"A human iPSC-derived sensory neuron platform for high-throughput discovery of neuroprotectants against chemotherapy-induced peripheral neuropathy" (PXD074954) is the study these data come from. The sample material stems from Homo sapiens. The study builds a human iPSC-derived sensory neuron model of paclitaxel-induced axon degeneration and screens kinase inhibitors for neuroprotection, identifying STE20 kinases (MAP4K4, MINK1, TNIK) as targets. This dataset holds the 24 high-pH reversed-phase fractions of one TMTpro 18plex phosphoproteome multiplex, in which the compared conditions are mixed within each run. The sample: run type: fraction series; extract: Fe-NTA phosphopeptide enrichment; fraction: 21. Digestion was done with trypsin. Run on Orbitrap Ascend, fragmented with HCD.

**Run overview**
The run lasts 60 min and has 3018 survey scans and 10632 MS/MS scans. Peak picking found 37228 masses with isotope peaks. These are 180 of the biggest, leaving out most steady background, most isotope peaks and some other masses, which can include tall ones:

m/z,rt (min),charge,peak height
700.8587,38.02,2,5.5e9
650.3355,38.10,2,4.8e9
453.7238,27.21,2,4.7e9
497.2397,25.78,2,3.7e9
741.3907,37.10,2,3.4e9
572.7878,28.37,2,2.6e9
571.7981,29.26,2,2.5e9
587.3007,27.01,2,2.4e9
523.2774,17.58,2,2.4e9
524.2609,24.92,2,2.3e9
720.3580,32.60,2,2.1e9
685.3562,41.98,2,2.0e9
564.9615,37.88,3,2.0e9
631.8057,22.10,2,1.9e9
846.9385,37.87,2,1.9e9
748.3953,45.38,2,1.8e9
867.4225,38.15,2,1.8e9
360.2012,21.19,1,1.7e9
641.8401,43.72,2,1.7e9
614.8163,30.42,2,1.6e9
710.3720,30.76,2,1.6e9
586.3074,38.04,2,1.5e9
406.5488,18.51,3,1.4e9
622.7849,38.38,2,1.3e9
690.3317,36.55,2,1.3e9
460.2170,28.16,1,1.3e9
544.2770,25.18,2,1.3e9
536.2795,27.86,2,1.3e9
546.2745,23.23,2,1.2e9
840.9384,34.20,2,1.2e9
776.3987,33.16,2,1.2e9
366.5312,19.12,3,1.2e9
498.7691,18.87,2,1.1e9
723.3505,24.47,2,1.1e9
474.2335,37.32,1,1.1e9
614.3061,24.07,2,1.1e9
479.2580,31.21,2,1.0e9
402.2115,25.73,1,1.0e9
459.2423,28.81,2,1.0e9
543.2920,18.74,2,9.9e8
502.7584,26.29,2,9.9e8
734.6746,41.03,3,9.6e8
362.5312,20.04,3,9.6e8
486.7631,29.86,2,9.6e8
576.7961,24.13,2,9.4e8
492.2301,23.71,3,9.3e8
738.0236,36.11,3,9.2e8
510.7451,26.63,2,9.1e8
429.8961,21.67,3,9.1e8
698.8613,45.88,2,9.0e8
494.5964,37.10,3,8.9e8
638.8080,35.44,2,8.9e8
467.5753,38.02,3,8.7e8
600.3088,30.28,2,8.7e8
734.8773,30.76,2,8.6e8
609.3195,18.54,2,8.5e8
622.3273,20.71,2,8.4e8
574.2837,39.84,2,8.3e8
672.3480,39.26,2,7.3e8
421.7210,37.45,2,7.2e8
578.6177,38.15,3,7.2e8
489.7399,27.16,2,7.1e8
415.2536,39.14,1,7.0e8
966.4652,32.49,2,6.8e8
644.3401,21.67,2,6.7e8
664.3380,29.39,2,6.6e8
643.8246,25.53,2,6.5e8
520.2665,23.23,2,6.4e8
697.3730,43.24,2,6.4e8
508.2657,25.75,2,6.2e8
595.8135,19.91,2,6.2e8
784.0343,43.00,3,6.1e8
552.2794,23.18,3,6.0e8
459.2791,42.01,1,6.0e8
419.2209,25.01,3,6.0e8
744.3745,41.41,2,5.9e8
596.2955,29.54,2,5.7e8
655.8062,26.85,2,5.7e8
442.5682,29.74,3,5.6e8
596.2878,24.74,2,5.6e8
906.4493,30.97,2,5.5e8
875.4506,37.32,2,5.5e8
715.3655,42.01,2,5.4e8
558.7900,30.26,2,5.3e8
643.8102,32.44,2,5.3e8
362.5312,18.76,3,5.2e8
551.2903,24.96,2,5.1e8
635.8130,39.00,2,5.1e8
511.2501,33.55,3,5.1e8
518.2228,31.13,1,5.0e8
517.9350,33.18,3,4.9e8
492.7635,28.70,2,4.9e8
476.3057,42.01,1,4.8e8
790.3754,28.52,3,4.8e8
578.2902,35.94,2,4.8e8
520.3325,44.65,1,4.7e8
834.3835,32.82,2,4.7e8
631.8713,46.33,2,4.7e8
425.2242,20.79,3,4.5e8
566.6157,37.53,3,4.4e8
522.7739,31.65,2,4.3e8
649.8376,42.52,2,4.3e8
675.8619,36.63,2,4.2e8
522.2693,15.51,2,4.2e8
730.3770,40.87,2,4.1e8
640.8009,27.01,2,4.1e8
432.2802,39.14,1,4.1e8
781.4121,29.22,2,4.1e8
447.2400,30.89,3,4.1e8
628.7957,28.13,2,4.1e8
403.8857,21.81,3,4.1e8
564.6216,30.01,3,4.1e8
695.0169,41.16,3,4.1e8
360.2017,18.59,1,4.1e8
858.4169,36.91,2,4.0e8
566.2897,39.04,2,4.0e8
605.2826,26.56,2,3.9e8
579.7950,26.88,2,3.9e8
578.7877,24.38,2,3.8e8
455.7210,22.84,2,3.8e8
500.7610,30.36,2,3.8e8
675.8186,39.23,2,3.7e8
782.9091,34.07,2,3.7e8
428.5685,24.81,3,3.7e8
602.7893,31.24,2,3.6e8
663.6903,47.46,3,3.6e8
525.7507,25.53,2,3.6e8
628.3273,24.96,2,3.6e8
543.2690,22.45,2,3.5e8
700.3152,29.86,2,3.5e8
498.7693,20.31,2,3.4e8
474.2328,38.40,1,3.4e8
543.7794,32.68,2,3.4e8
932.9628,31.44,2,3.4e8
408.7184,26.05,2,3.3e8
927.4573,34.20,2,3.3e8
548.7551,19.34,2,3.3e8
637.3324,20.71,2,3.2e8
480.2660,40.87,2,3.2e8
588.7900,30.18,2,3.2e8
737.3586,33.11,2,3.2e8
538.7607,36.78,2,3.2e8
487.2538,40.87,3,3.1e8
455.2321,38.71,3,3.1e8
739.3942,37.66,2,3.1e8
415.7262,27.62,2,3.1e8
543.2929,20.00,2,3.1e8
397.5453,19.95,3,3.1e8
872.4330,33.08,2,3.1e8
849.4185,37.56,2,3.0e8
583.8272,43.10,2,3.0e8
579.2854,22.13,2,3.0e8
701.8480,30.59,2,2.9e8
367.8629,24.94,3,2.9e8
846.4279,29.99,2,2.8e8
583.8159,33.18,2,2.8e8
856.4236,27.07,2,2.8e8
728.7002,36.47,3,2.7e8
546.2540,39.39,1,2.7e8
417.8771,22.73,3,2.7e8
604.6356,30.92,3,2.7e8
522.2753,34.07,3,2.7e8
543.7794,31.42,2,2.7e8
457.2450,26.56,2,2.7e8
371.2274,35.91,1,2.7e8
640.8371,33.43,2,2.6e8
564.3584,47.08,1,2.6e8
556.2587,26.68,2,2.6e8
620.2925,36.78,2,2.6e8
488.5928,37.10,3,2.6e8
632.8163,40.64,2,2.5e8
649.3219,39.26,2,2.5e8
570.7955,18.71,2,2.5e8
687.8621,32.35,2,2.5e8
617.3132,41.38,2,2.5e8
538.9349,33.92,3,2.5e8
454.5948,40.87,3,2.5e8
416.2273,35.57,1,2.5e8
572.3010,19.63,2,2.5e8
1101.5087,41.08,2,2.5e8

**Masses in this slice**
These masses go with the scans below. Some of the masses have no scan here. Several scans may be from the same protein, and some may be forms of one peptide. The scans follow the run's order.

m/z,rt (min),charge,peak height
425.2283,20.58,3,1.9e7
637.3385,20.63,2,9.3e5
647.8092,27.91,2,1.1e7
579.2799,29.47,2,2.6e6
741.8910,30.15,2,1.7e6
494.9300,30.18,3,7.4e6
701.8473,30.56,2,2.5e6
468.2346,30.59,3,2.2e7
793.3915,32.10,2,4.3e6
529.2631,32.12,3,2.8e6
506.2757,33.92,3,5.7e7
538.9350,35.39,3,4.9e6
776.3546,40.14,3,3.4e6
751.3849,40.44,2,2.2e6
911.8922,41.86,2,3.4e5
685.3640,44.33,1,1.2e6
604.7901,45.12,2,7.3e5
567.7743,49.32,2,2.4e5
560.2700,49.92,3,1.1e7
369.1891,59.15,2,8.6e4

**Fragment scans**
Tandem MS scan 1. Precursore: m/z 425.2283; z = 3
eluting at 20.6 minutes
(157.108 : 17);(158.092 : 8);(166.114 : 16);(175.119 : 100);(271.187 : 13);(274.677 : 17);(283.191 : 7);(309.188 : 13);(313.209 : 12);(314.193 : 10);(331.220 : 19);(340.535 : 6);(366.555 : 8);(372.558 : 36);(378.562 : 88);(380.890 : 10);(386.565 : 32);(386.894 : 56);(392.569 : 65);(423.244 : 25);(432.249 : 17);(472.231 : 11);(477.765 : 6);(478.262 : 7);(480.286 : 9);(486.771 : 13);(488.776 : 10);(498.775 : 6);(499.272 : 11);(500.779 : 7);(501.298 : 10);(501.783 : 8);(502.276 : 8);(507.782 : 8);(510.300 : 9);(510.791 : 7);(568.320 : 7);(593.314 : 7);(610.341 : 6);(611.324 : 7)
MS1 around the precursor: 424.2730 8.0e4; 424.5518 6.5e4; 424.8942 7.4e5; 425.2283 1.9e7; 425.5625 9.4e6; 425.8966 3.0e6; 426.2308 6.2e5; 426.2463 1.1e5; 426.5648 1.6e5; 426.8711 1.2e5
Proposed peptides:
#1 (tmtpro)-SRS(ph)LDRR	80%
#2 (tmtpro)-S(ph)RSLDRR	20%
From: Rho GTPase-activating protein 12 (ARHGAP12, Q8IWW6) (or a close relative)
Annotated peaks, taking the likeliest candidate: 175.119 (y1), 331.220 (y2), 166.114 (y2++), 274.677 (b2++), 472.231 (b5++), 157.108 (y1-H2O), 158.092 (y1-NH3), 313.209 (y2-H2O), 314.193 (y2-NH3), 309.188 (b3-H3PO4++), 423.244 (b5-H3PO4++), 501.298 (b6-H3PO4++), 392.569 (parent-H3PO4+++)

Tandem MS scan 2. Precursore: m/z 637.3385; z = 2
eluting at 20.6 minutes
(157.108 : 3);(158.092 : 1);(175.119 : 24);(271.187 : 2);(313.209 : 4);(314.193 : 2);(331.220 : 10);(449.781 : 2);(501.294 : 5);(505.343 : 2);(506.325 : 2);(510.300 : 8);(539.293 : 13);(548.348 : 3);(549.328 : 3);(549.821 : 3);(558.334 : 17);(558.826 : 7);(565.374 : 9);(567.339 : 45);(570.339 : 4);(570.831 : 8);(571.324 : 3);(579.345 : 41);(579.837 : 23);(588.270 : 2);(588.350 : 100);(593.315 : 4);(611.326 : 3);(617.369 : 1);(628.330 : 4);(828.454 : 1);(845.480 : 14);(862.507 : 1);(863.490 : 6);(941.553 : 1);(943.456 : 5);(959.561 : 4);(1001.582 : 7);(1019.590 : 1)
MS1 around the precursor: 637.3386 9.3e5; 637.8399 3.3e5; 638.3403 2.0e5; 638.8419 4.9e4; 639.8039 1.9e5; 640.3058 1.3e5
Proposed peptides:
#1 (tmtpro)-SRS(ph)LDRR	95%
From: Rho GTPase-activating protein 12 (ARHGAP12, Q8IWW6) (or a close relative)
Annotated peaks: 175.119 (y1), 331.220 (y2), 548.348 (b2), 943.456 (b5), 157.108 (y1-H2O), 158.092 (y1-NH3), 313.209 (y2-H2O), 314.193 (y2-NH3), 617.369 (b3-H3PO4), 845.480 (b5-H3PO4), 1001.582 (b6-H3PO4), 501.294 (b6-H3PO4++), 588.350 (parent-H3PO4++), 628.330 (parent-H2O++)

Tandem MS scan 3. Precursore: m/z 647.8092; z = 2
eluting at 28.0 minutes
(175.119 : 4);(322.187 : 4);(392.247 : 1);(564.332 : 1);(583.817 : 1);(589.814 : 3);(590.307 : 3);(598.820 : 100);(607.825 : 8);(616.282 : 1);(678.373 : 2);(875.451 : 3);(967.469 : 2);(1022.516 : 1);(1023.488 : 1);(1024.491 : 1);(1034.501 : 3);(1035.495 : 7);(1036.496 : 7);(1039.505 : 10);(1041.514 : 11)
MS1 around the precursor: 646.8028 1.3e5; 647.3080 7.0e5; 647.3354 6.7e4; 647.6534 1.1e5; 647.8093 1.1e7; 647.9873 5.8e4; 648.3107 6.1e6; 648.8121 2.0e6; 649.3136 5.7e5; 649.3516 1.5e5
Proposed peptides:
#1 (tmtpro)-STANQS(ph)FR	99%
From: Rho-associated protein kinase 1 (ROCK1, Q13464)
Annotated peaks: 175.119 (y1), 322.187 (y2), 392.247 (b1), 564.332 (b3), 678.373 (b4), 875.451 (b6-H3PO4), 1022.516 (b7-H3PO4), 598.820 (parent-H3PO4++)

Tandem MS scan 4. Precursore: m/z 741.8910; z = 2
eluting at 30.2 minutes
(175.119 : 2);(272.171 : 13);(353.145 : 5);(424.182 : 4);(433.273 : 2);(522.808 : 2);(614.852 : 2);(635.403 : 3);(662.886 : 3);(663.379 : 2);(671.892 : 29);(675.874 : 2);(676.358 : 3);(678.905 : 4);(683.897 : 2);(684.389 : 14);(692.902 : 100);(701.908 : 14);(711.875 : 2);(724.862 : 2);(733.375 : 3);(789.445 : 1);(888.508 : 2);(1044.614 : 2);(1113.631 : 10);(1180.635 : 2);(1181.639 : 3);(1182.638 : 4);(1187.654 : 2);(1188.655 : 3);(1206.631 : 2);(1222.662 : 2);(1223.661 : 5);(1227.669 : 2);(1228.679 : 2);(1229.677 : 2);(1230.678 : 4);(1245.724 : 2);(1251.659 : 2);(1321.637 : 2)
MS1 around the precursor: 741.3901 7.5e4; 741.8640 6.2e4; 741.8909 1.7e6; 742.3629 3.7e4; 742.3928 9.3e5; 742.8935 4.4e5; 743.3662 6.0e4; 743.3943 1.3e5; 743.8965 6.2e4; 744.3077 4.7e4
Proposed peptides:
#1 (tmtpro)-QNEIVRS(ph)PR	99%
From: Oxysterol-binding protein-related protein 6 (OSBPL6, Q9BZF3)
Annotated peaks: 175.119 (y1), 272.171 (y2), 433.273 (b1), 676.358 (b3), 789.445 (b4), 888.508 (b5), 1044.614 (b6), 522.808 (b6++), 1113.631 (b7-H3PO4), 692.902 (parent-H3PO4++), 733.375 (parent-NH3++)

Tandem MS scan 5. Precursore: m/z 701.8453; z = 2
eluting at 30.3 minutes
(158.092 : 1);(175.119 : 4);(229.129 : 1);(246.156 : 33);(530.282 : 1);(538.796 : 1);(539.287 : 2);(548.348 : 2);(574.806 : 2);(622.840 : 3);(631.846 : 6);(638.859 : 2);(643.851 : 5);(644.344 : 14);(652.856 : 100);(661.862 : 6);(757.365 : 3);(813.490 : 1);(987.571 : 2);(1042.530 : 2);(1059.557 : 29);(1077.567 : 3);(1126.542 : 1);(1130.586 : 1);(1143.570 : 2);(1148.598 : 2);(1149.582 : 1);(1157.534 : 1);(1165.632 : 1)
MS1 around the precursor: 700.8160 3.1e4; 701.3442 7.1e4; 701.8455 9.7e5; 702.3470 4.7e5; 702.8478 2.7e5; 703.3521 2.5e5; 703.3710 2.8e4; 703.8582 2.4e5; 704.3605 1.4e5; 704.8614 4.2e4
Proposed peptides:
#1 (tmtpro)-SRPVS(ph)MDAR	98%
From: Serine/threonine-protein kinase 10 (STK10, O94804)
Annotated peaks: 175.119 (y1), 246.156 (y2), 548.348 (b2), 1157.534 (b7), 158.092 (y1-NH3), 229.129 (y2-NH3), 757.365 (y7-H3PO4), 813.490 (b5-H3PO4), 1059.557 (b7-H3PO4), 530.282 (b7-H3PO4++), 1130.586 (b8-H3PO4), 652.856 (parent-H3PO4++)

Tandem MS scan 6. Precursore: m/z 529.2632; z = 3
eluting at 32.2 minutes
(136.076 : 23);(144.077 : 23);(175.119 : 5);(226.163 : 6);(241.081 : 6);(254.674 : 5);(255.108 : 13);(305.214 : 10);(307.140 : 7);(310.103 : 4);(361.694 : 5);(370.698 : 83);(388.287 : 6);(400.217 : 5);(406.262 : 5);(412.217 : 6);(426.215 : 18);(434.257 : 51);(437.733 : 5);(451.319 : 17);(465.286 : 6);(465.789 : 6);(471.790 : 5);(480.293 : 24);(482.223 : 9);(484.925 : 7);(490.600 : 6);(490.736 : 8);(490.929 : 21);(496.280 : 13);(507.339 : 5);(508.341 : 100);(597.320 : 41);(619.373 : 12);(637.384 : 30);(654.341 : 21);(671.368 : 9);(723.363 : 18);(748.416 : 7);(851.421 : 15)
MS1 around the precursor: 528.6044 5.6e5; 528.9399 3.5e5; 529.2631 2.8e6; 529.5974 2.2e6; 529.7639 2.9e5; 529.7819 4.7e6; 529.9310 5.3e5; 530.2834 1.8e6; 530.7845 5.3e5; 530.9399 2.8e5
Proposed peptides:
#1 (tmtpro)-EYGS(ph)QEGK(tmtpro)	99%
From: RNA-binding protein 10 (RBM10, P98175)
Annotated peaks: 451.319 (y1), 226.163 (y1++), 508.341 (y2), 254.674 (y2++), 637.384 (y3), 434.257 (b1), 597.320 (b2), 654.341 (b3), 619.373 (y3-H2O), 748.416 (y4-NH3), 723.363 (b4-H3PO4), 851.421 (b5-H3PO4), 406.262 (a1), 136.076 (immonium Y), 305.214 (whole tag)

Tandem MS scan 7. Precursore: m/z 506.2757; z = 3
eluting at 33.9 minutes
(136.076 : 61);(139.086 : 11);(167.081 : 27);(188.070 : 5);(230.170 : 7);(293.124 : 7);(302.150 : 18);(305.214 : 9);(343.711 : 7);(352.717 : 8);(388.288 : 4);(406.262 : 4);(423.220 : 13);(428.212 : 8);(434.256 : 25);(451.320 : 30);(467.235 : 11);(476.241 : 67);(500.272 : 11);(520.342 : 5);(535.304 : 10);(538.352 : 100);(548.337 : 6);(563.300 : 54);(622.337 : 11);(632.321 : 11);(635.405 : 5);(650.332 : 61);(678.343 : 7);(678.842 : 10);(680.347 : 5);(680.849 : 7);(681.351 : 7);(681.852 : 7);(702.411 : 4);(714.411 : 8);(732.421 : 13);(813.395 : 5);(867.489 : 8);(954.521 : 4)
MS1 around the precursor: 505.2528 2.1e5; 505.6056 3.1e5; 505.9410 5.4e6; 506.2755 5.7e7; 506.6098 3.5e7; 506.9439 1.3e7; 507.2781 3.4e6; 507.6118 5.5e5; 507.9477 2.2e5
Proposed peptides:
#1 (tmtpro)-EESYS(-h2o)PSK(tmtpro)	90%
From: Remodeling and spacing factor 1 (RSF1, Q96T23)
Annotated peaks: 451.320 (y1), 538.352 (y2), 635.405 (y3), 352.717 (y4++), 867.489 (y5), 954.521 (y6), 434.256 (b1), 563.300 (b2), 650.332 (b3), 813.395 (b4), 520.342 (y2-H2O), 343.711 (y4-H2O++), 632.321 (b3-H2O), 406.262 (a1), 535.304 (a2), 622.337 (a3), 500.272 (parent-H2O+++), 139.086 (internal-S(-h2o)P-CO), 167.081 (internal-S(-h2o)P), 136.076 (immonium Y), 305.214 (whole tag)

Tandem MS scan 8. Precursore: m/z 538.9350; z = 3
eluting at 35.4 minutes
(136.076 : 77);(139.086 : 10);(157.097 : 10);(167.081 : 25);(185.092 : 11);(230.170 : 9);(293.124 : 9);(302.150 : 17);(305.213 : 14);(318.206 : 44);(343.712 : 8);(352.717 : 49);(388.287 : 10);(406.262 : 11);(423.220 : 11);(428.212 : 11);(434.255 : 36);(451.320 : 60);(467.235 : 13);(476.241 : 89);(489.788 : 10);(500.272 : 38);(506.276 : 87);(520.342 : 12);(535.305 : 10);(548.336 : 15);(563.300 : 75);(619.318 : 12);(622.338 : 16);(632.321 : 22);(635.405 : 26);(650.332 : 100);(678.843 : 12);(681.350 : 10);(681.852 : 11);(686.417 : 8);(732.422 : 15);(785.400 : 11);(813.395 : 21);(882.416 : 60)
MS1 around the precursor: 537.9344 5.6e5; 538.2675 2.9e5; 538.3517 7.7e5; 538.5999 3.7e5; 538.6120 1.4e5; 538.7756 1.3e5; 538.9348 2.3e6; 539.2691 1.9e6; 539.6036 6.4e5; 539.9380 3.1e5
Against scan 7, this peptide measures about 97.98 Da heavier. The peaks in common include scan 7's b1, b2, b3, b4, y1 and y3.
Proposed peptides:
#1 (tmtpro)-EESYS(ph)PSK(tmtpro)	99%
From: Remodeling and spacing factor 1 (RSF1, Q96T23)
Annotated peaks: 451.320 (y1), 635.405 (y3), 318.206 (y3++), 434.255 (b1), 563.300 (b2), 650.332 (b3), 813.395 (b4), 520.342 (y2-H2O), 352.717 (y4-H3PO4++), 632.321 (b3-H2O), 882.416 (b5-H3PO4), 406.262 (a1), 535.305 (a2), 622.338 (a3), 785.400 (a4), 506.276 (parent-H3PO4+++), 157.097 (internal-PS-CO), 167.081 (internal-PS-H2O), 185.092 (internal-PS), 136.076 (immonium Y), 305.213 (whole tag)

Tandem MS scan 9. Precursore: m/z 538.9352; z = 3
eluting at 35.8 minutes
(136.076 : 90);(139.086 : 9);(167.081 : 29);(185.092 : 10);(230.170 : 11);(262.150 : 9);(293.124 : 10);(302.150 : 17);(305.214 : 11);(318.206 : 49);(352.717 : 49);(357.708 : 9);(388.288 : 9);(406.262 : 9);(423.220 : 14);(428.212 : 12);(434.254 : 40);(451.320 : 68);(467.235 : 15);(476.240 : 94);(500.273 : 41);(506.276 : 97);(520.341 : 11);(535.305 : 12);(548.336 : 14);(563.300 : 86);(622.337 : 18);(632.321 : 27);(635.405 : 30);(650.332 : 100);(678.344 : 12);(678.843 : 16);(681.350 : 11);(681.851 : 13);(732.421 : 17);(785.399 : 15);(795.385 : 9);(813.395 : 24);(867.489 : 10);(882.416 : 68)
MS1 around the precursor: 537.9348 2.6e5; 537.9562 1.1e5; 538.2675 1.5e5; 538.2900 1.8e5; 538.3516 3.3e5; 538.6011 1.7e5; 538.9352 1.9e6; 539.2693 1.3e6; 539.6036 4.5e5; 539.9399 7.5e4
Same precursor as scan 8 and at about the same time. Shared peaks include that scan's b1, b2, b3, b4, y1, y3 and y3++.
Proposed peptides:
#1 (tmtpro)-EESYS(ph)PSK(tmtpro)	99%
From: Remodeling and spacing factor 1 (RSF1, Q96T23)
Annotated peaks: 451.320 (y1), 635.405 (y3), 318.206 (y3++), 434.254 (b1), 563.300 (b2), 650.332 (b3), 813.395 (b4), 520.341 (y2-H2O), 352.717 (y4-H3PO4++), 867.489 (y5-H3PO4), 632.321 (b3-H2O), 795.385 (b4-H2O), 882.416 (b5-H3PO4), 406.262 (a1), 535.305 (a2), 622.337 (a3), 785.399 (a4), 506.276 (parent-H3PO4+++), 167.081 (internal-PS-H2O), 185.092 (internal-PS), 136.076 (immonium Y), 305.214 (whole tag)

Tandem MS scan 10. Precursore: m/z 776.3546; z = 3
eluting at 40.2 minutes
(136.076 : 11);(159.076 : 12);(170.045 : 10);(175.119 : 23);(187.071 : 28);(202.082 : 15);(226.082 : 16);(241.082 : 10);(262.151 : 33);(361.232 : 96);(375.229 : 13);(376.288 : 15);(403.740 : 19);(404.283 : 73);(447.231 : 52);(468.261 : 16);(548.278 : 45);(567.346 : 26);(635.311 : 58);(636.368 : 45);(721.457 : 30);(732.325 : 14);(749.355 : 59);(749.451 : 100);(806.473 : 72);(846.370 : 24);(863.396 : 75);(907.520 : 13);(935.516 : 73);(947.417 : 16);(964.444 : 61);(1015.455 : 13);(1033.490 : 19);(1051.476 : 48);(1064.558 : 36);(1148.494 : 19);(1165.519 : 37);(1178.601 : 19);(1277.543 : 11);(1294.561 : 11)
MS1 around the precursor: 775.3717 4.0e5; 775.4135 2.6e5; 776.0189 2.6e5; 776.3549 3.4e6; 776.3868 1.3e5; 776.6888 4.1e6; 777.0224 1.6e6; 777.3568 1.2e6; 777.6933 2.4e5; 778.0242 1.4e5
Proposed peptides:
#1 (tmtpro)-VYS(ph)LGEENSTNNSTGQSR	99%
From: Vang-like protein 2 (VANGL2, Q9ULK5)
Annotated peaks: 175.119 (y1), 262.151 (y2), 447.231 (y4), 548.278 (y5), 635.311 (y6), 749.355 (y7), 863.396 (y8), 964.444 (y9), 1051.476 (y10), 1165.519 (y11), 1294.561 (y12), 404.283 (b1), 567.346 (b2), 1033.490 (b6), 732.325 (y7-NH3), 846.370 (y8-NH3), 947.417 (y9-NH3), 1148.494 (y11-NH3), 1277.543 (y12-NH3), 636.368 (b3-H3PO4), 749.451 (b4-H3PO4), 806.473 (b5-H3PO4), 935.516 (b6-H3PO4), 1064.558 (b7-H3PO4), 1178.601 (b8-H3PO4), 376.288 (a1), 159.076 (internal-TG), 187.071 (internal-GE), 202.082 (internal-NS), 136.076 (immonium Y)

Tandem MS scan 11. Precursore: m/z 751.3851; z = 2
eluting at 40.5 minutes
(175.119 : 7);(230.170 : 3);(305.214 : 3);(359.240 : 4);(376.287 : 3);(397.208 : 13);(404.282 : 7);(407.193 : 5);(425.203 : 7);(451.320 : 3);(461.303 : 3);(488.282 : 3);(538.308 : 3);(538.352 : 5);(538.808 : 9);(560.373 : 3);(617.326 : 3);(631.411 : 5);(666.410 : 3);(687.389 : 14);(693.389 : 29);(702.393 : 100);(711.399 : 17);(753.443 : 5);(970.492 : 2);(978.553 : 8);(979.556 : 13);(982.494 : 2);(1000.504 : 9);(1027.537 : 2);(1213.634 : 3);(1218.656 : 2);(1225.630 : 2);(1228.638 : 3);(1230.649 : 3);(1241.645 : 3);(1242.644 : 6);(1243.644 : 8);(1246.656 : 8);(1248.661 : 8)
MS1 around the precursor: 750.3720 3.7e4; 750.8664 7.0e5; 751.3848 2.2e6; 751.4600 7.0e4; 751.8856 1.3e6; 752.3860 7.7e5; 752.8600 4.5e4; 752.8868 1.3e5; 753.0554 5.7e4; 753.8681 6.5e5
Proposed peptides:
#1 (tmtpro)-VGVASS(ph)EELAR	50%
#2 (tmtpro)-VGVAS(ph)SEELAR	50%
From: Synaptosomal-associated protein 29 (SNAP29, O95721)
Annotated peaks, taking the likeliest candidate: 175.119 (y1), 359.240 (y3), 488.282 (y4), 617.326 (y5), 404.282 (b1), 461.303 (b2), 560.373 (b3), 631.411 (b4), 1000.504 (y10-H3PO4), 376.287 (a1), 702.393 (parent-H3PO4++), 305.214 (whole tag)

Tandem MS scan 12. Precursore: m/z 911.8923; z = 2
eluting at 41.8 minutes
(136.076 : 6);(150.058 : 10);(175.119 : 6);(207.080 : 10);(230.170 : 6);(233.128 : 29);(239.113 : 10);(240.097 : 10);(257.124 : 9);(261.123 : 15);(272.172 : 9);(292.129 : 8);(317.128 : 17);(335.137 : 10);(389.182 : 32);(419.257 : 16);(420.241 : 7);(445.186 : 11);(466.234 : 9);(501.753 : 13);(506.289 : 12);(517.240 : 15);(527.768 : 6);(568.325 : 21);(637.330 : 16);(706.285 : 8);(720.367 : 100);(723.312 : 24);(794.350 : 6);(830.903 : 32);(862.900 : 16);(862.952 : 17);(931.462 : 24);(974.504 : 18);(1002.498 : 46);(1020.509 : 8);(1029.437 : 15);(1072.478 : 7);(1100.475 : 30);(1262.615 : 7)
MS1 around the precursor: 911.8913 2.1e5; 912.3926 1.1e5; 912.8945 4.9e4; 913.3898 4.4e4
Proposed peptides:
#1 (tmtpro)-NSMT(ph)PNAPYQQGM	99%
From: AT-rich interactive domain-containing protein 1B (ARID1B, Q8NFD5)
Annotated peaks: 150.058 (y1), 207.080 (y2), 335.137 (y3), 723.312 (y6), 794.350 (y7), 419.257 (b1), 506.289 (b2), 637.330 (b3), 1029.437 (b6), 1100.475 (b7), 317.128 (y3-H2O), 445.186 (y4-H2O), 706.285 (y6-NH3), 720.367 (b4-H3PO4), 931.462 (b6-H3PO4), 1002.498 (b7-H3PO4), 1262.615 (b9-H3PO4), 1072.478 (a7), 862.900 (parent-H3PO4++), 233.128 (internal-PY-CO), 257.124 (internal-QQ), 261.123 (internal-PY), 292.129 (internal-YQ), 389.182 (internal-PYQ), 517.240 (internal-PYQQ), 136.076 (immonium Y)

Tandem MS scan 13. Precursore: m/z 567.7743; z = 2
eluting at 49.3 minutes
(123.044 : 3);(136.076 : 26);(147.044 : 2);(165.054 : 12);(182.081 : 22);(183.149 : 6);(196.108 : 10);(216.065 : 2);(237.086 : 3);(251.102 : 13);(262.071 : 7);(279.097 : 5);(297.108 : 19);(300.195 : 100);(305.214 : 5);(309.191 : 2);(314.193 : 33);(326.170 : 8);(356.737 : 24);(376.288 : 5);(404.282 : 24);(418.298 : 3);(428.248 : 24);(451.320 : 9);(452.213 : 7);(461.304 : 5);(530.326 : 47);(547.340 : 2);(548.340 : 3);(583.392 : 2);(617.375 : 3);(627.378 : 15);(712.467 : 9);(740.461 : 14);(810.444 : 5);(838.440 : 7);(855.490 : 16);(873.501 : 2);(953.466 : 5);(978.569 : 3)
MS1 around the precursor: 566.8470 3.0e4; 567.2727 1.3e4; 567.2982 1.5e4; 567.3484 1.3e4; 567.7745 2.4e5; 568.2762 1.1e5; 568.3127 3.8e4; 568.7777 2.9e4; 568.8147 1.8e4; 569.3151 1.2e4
Proposed peptides:
#1 (tmtpro)-VGS(ph)PLDY	99%
From: Remodeling and spacing factor 1 (RSF1, Q96T23)
Annotated peaks: 182.081 (y1), 297.108 (y2), 404.282 (b1), 461.304 (b2), 838.440 (b5), 953.466 (b6), 279.097 (y2-H2O), 530.326 (b3-H3PO4), 627.378 (b4-H3PO4), 740.461 (b5-H3PO4), 855.490 (b6-H3PO4), 376.288 (a1), 810.444 (a5), 326.170 (internal-PLD), 136.076 (immonium Y), 305.214 (whole tag)

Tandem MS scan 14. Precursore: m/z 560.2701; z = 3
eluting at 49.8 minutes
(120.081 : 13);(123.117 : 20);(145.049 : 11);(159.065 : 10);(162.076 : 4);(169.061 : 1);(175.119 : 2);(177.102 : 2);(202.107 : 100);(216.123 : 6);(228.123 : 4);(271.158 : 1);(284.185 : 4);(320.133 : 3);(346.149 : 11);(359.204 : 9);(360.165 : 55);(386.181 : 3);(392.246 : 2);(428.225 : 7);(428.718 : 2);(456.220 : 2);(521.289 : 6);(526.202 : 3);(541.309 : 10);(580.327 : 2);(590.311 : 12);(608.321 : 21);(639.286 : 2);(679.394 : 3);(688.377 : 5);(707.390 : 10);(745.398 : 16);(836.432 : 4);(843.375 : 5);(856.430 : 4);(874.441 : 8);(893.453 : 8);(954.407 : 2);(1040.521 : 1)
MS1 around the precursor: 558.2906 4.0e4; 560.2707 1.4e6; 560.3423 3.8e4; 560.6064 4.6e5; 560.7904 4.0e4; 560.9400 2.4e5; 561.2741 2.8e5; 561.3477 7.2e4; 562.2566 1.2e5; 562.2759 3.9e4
Proposed peptides:
#1 (tmtpro)-SESVEGFLS(ph)PSR	98%
From: Calmodulin-regulated spectrin-associated protein 2 (CAMSAP2, Q08AD1)
Annotated peaks: 175.119 (y1), 359.204 (y3), 526.202 (y4), 639.286 (y5), 843.375 (y7), 392.246 (b1), 521.289 (b2), 608.321 (b3), 707.390 (b4), 836.432 (b5), 893.453 (b6), 1040.521 (b7), 428.225 (y4-H3PO4), 541.309 (y5-H3PO4), 271.158 (y5-H3PO4++), 688.377 (y6-H3PO4), 745.398 (y7-H3PO4), 874.441 (y8-H3PO4), 954.407 (y8-H2O), 590.311 (b3-H2O), 580.327 (a3), 679.394 (a4), 120.081 (immonium F)

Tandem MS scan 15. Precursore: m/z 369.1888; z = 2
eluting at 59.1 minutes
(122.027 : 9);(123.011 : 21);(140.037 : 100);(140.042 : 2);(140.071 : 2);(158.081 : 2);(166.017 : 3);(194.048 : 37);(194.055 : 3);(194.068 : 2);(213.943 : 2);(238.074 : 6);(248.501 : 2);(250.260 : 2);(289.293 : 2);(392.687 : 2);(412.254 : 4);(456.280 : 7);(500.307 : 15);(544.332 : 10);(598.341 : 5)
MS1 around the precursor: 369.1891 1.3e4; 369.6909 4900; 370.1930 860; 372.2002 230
Proposed peptides: unassigned

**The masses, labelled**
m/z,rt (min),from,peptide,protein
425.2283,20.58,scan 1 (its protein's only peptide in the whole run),(tmtpro)-SRS(ph)LDRR (site uncertain),ARHGAP12 (or a close relative) (rests on one peptide)
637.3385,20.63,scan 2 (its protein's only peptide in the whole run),(tmtpro)-SRS(ph)LDRR,ARHGAP12 (or a close relative) (rests on one peptide)
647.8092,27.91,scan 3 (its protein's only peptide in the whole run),(tmtpro)-STANQS(ph)FR,ROCK1 (rests on one peptide)
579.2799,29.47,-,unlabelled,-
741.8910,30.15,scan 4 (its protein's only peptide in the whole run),(tmtpro)-QNEIVRS(ph)PR,OSBPL6 (rests on one peptide)
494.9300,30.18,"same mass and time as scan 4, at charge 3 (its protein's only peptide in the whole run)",(tmtpro)-QNEIVRS(ph)PR,OSBPL6 (rests on one peptide)
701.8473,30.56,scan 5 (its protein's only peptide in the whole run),(tmtpro)-SRPVS(ph)MDAR,STK10 (rests on one peptide)
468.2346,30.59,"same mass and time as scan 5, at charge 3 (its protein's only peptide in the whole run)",(tmtpro)-SRPVS(ph)MDAR,STK10 (rests on one peptide)
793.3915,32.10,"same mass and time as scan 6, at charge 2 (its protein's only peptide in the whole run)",(tmtpro)-EYGS(ph)QEGK(tmtpro),RBM10 (rests on one peptide)
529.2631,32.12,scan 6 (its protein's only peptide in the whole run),(tmtpro)-EYGS(ph)QEGK(tmtpro),RBM10 (rests on one peptide)
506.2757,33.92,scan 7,(tmtpro)-EESYS(-h2o)PSK(tmtpro),RSF1
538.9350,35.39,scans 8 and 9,(tmtpro)-EESYS(ph)PSK(tmtpro),RSF1
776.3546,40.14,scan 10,(tmtpro)-VYS(ph)LGEENSTNNSTGQSR,VANGL2
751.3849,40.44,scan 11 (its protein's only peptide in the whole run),(tmtpro)-VGVASS(ph)EELAR (site uncertain),SNAP29 (rests on one peptide)
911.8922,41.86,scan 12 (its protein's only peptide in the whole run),(tmtpro)-NSMT(ph)PNAPYQQGM,ARID1B (rests on one peptide)
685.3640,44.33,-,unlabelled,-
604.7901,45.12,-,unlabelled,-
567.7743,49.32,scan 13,(tmtpro)-VGS(ph)PLDY,RSF1
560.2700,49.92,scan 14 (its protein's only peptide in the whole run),(tmtpro)-SESVEGFLS(ph)PSR,CAMSAP2 (rests on one peptide)
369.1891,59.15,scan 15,unlabelled,-

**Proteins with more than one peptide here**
- Scans 7, 8, 9 and 13: 2 peptides of Remodeling and spacing factor 1 (RSF1, Q96T23). These scans cover residues 469-476 and 1357-1363 of its 1441 residues.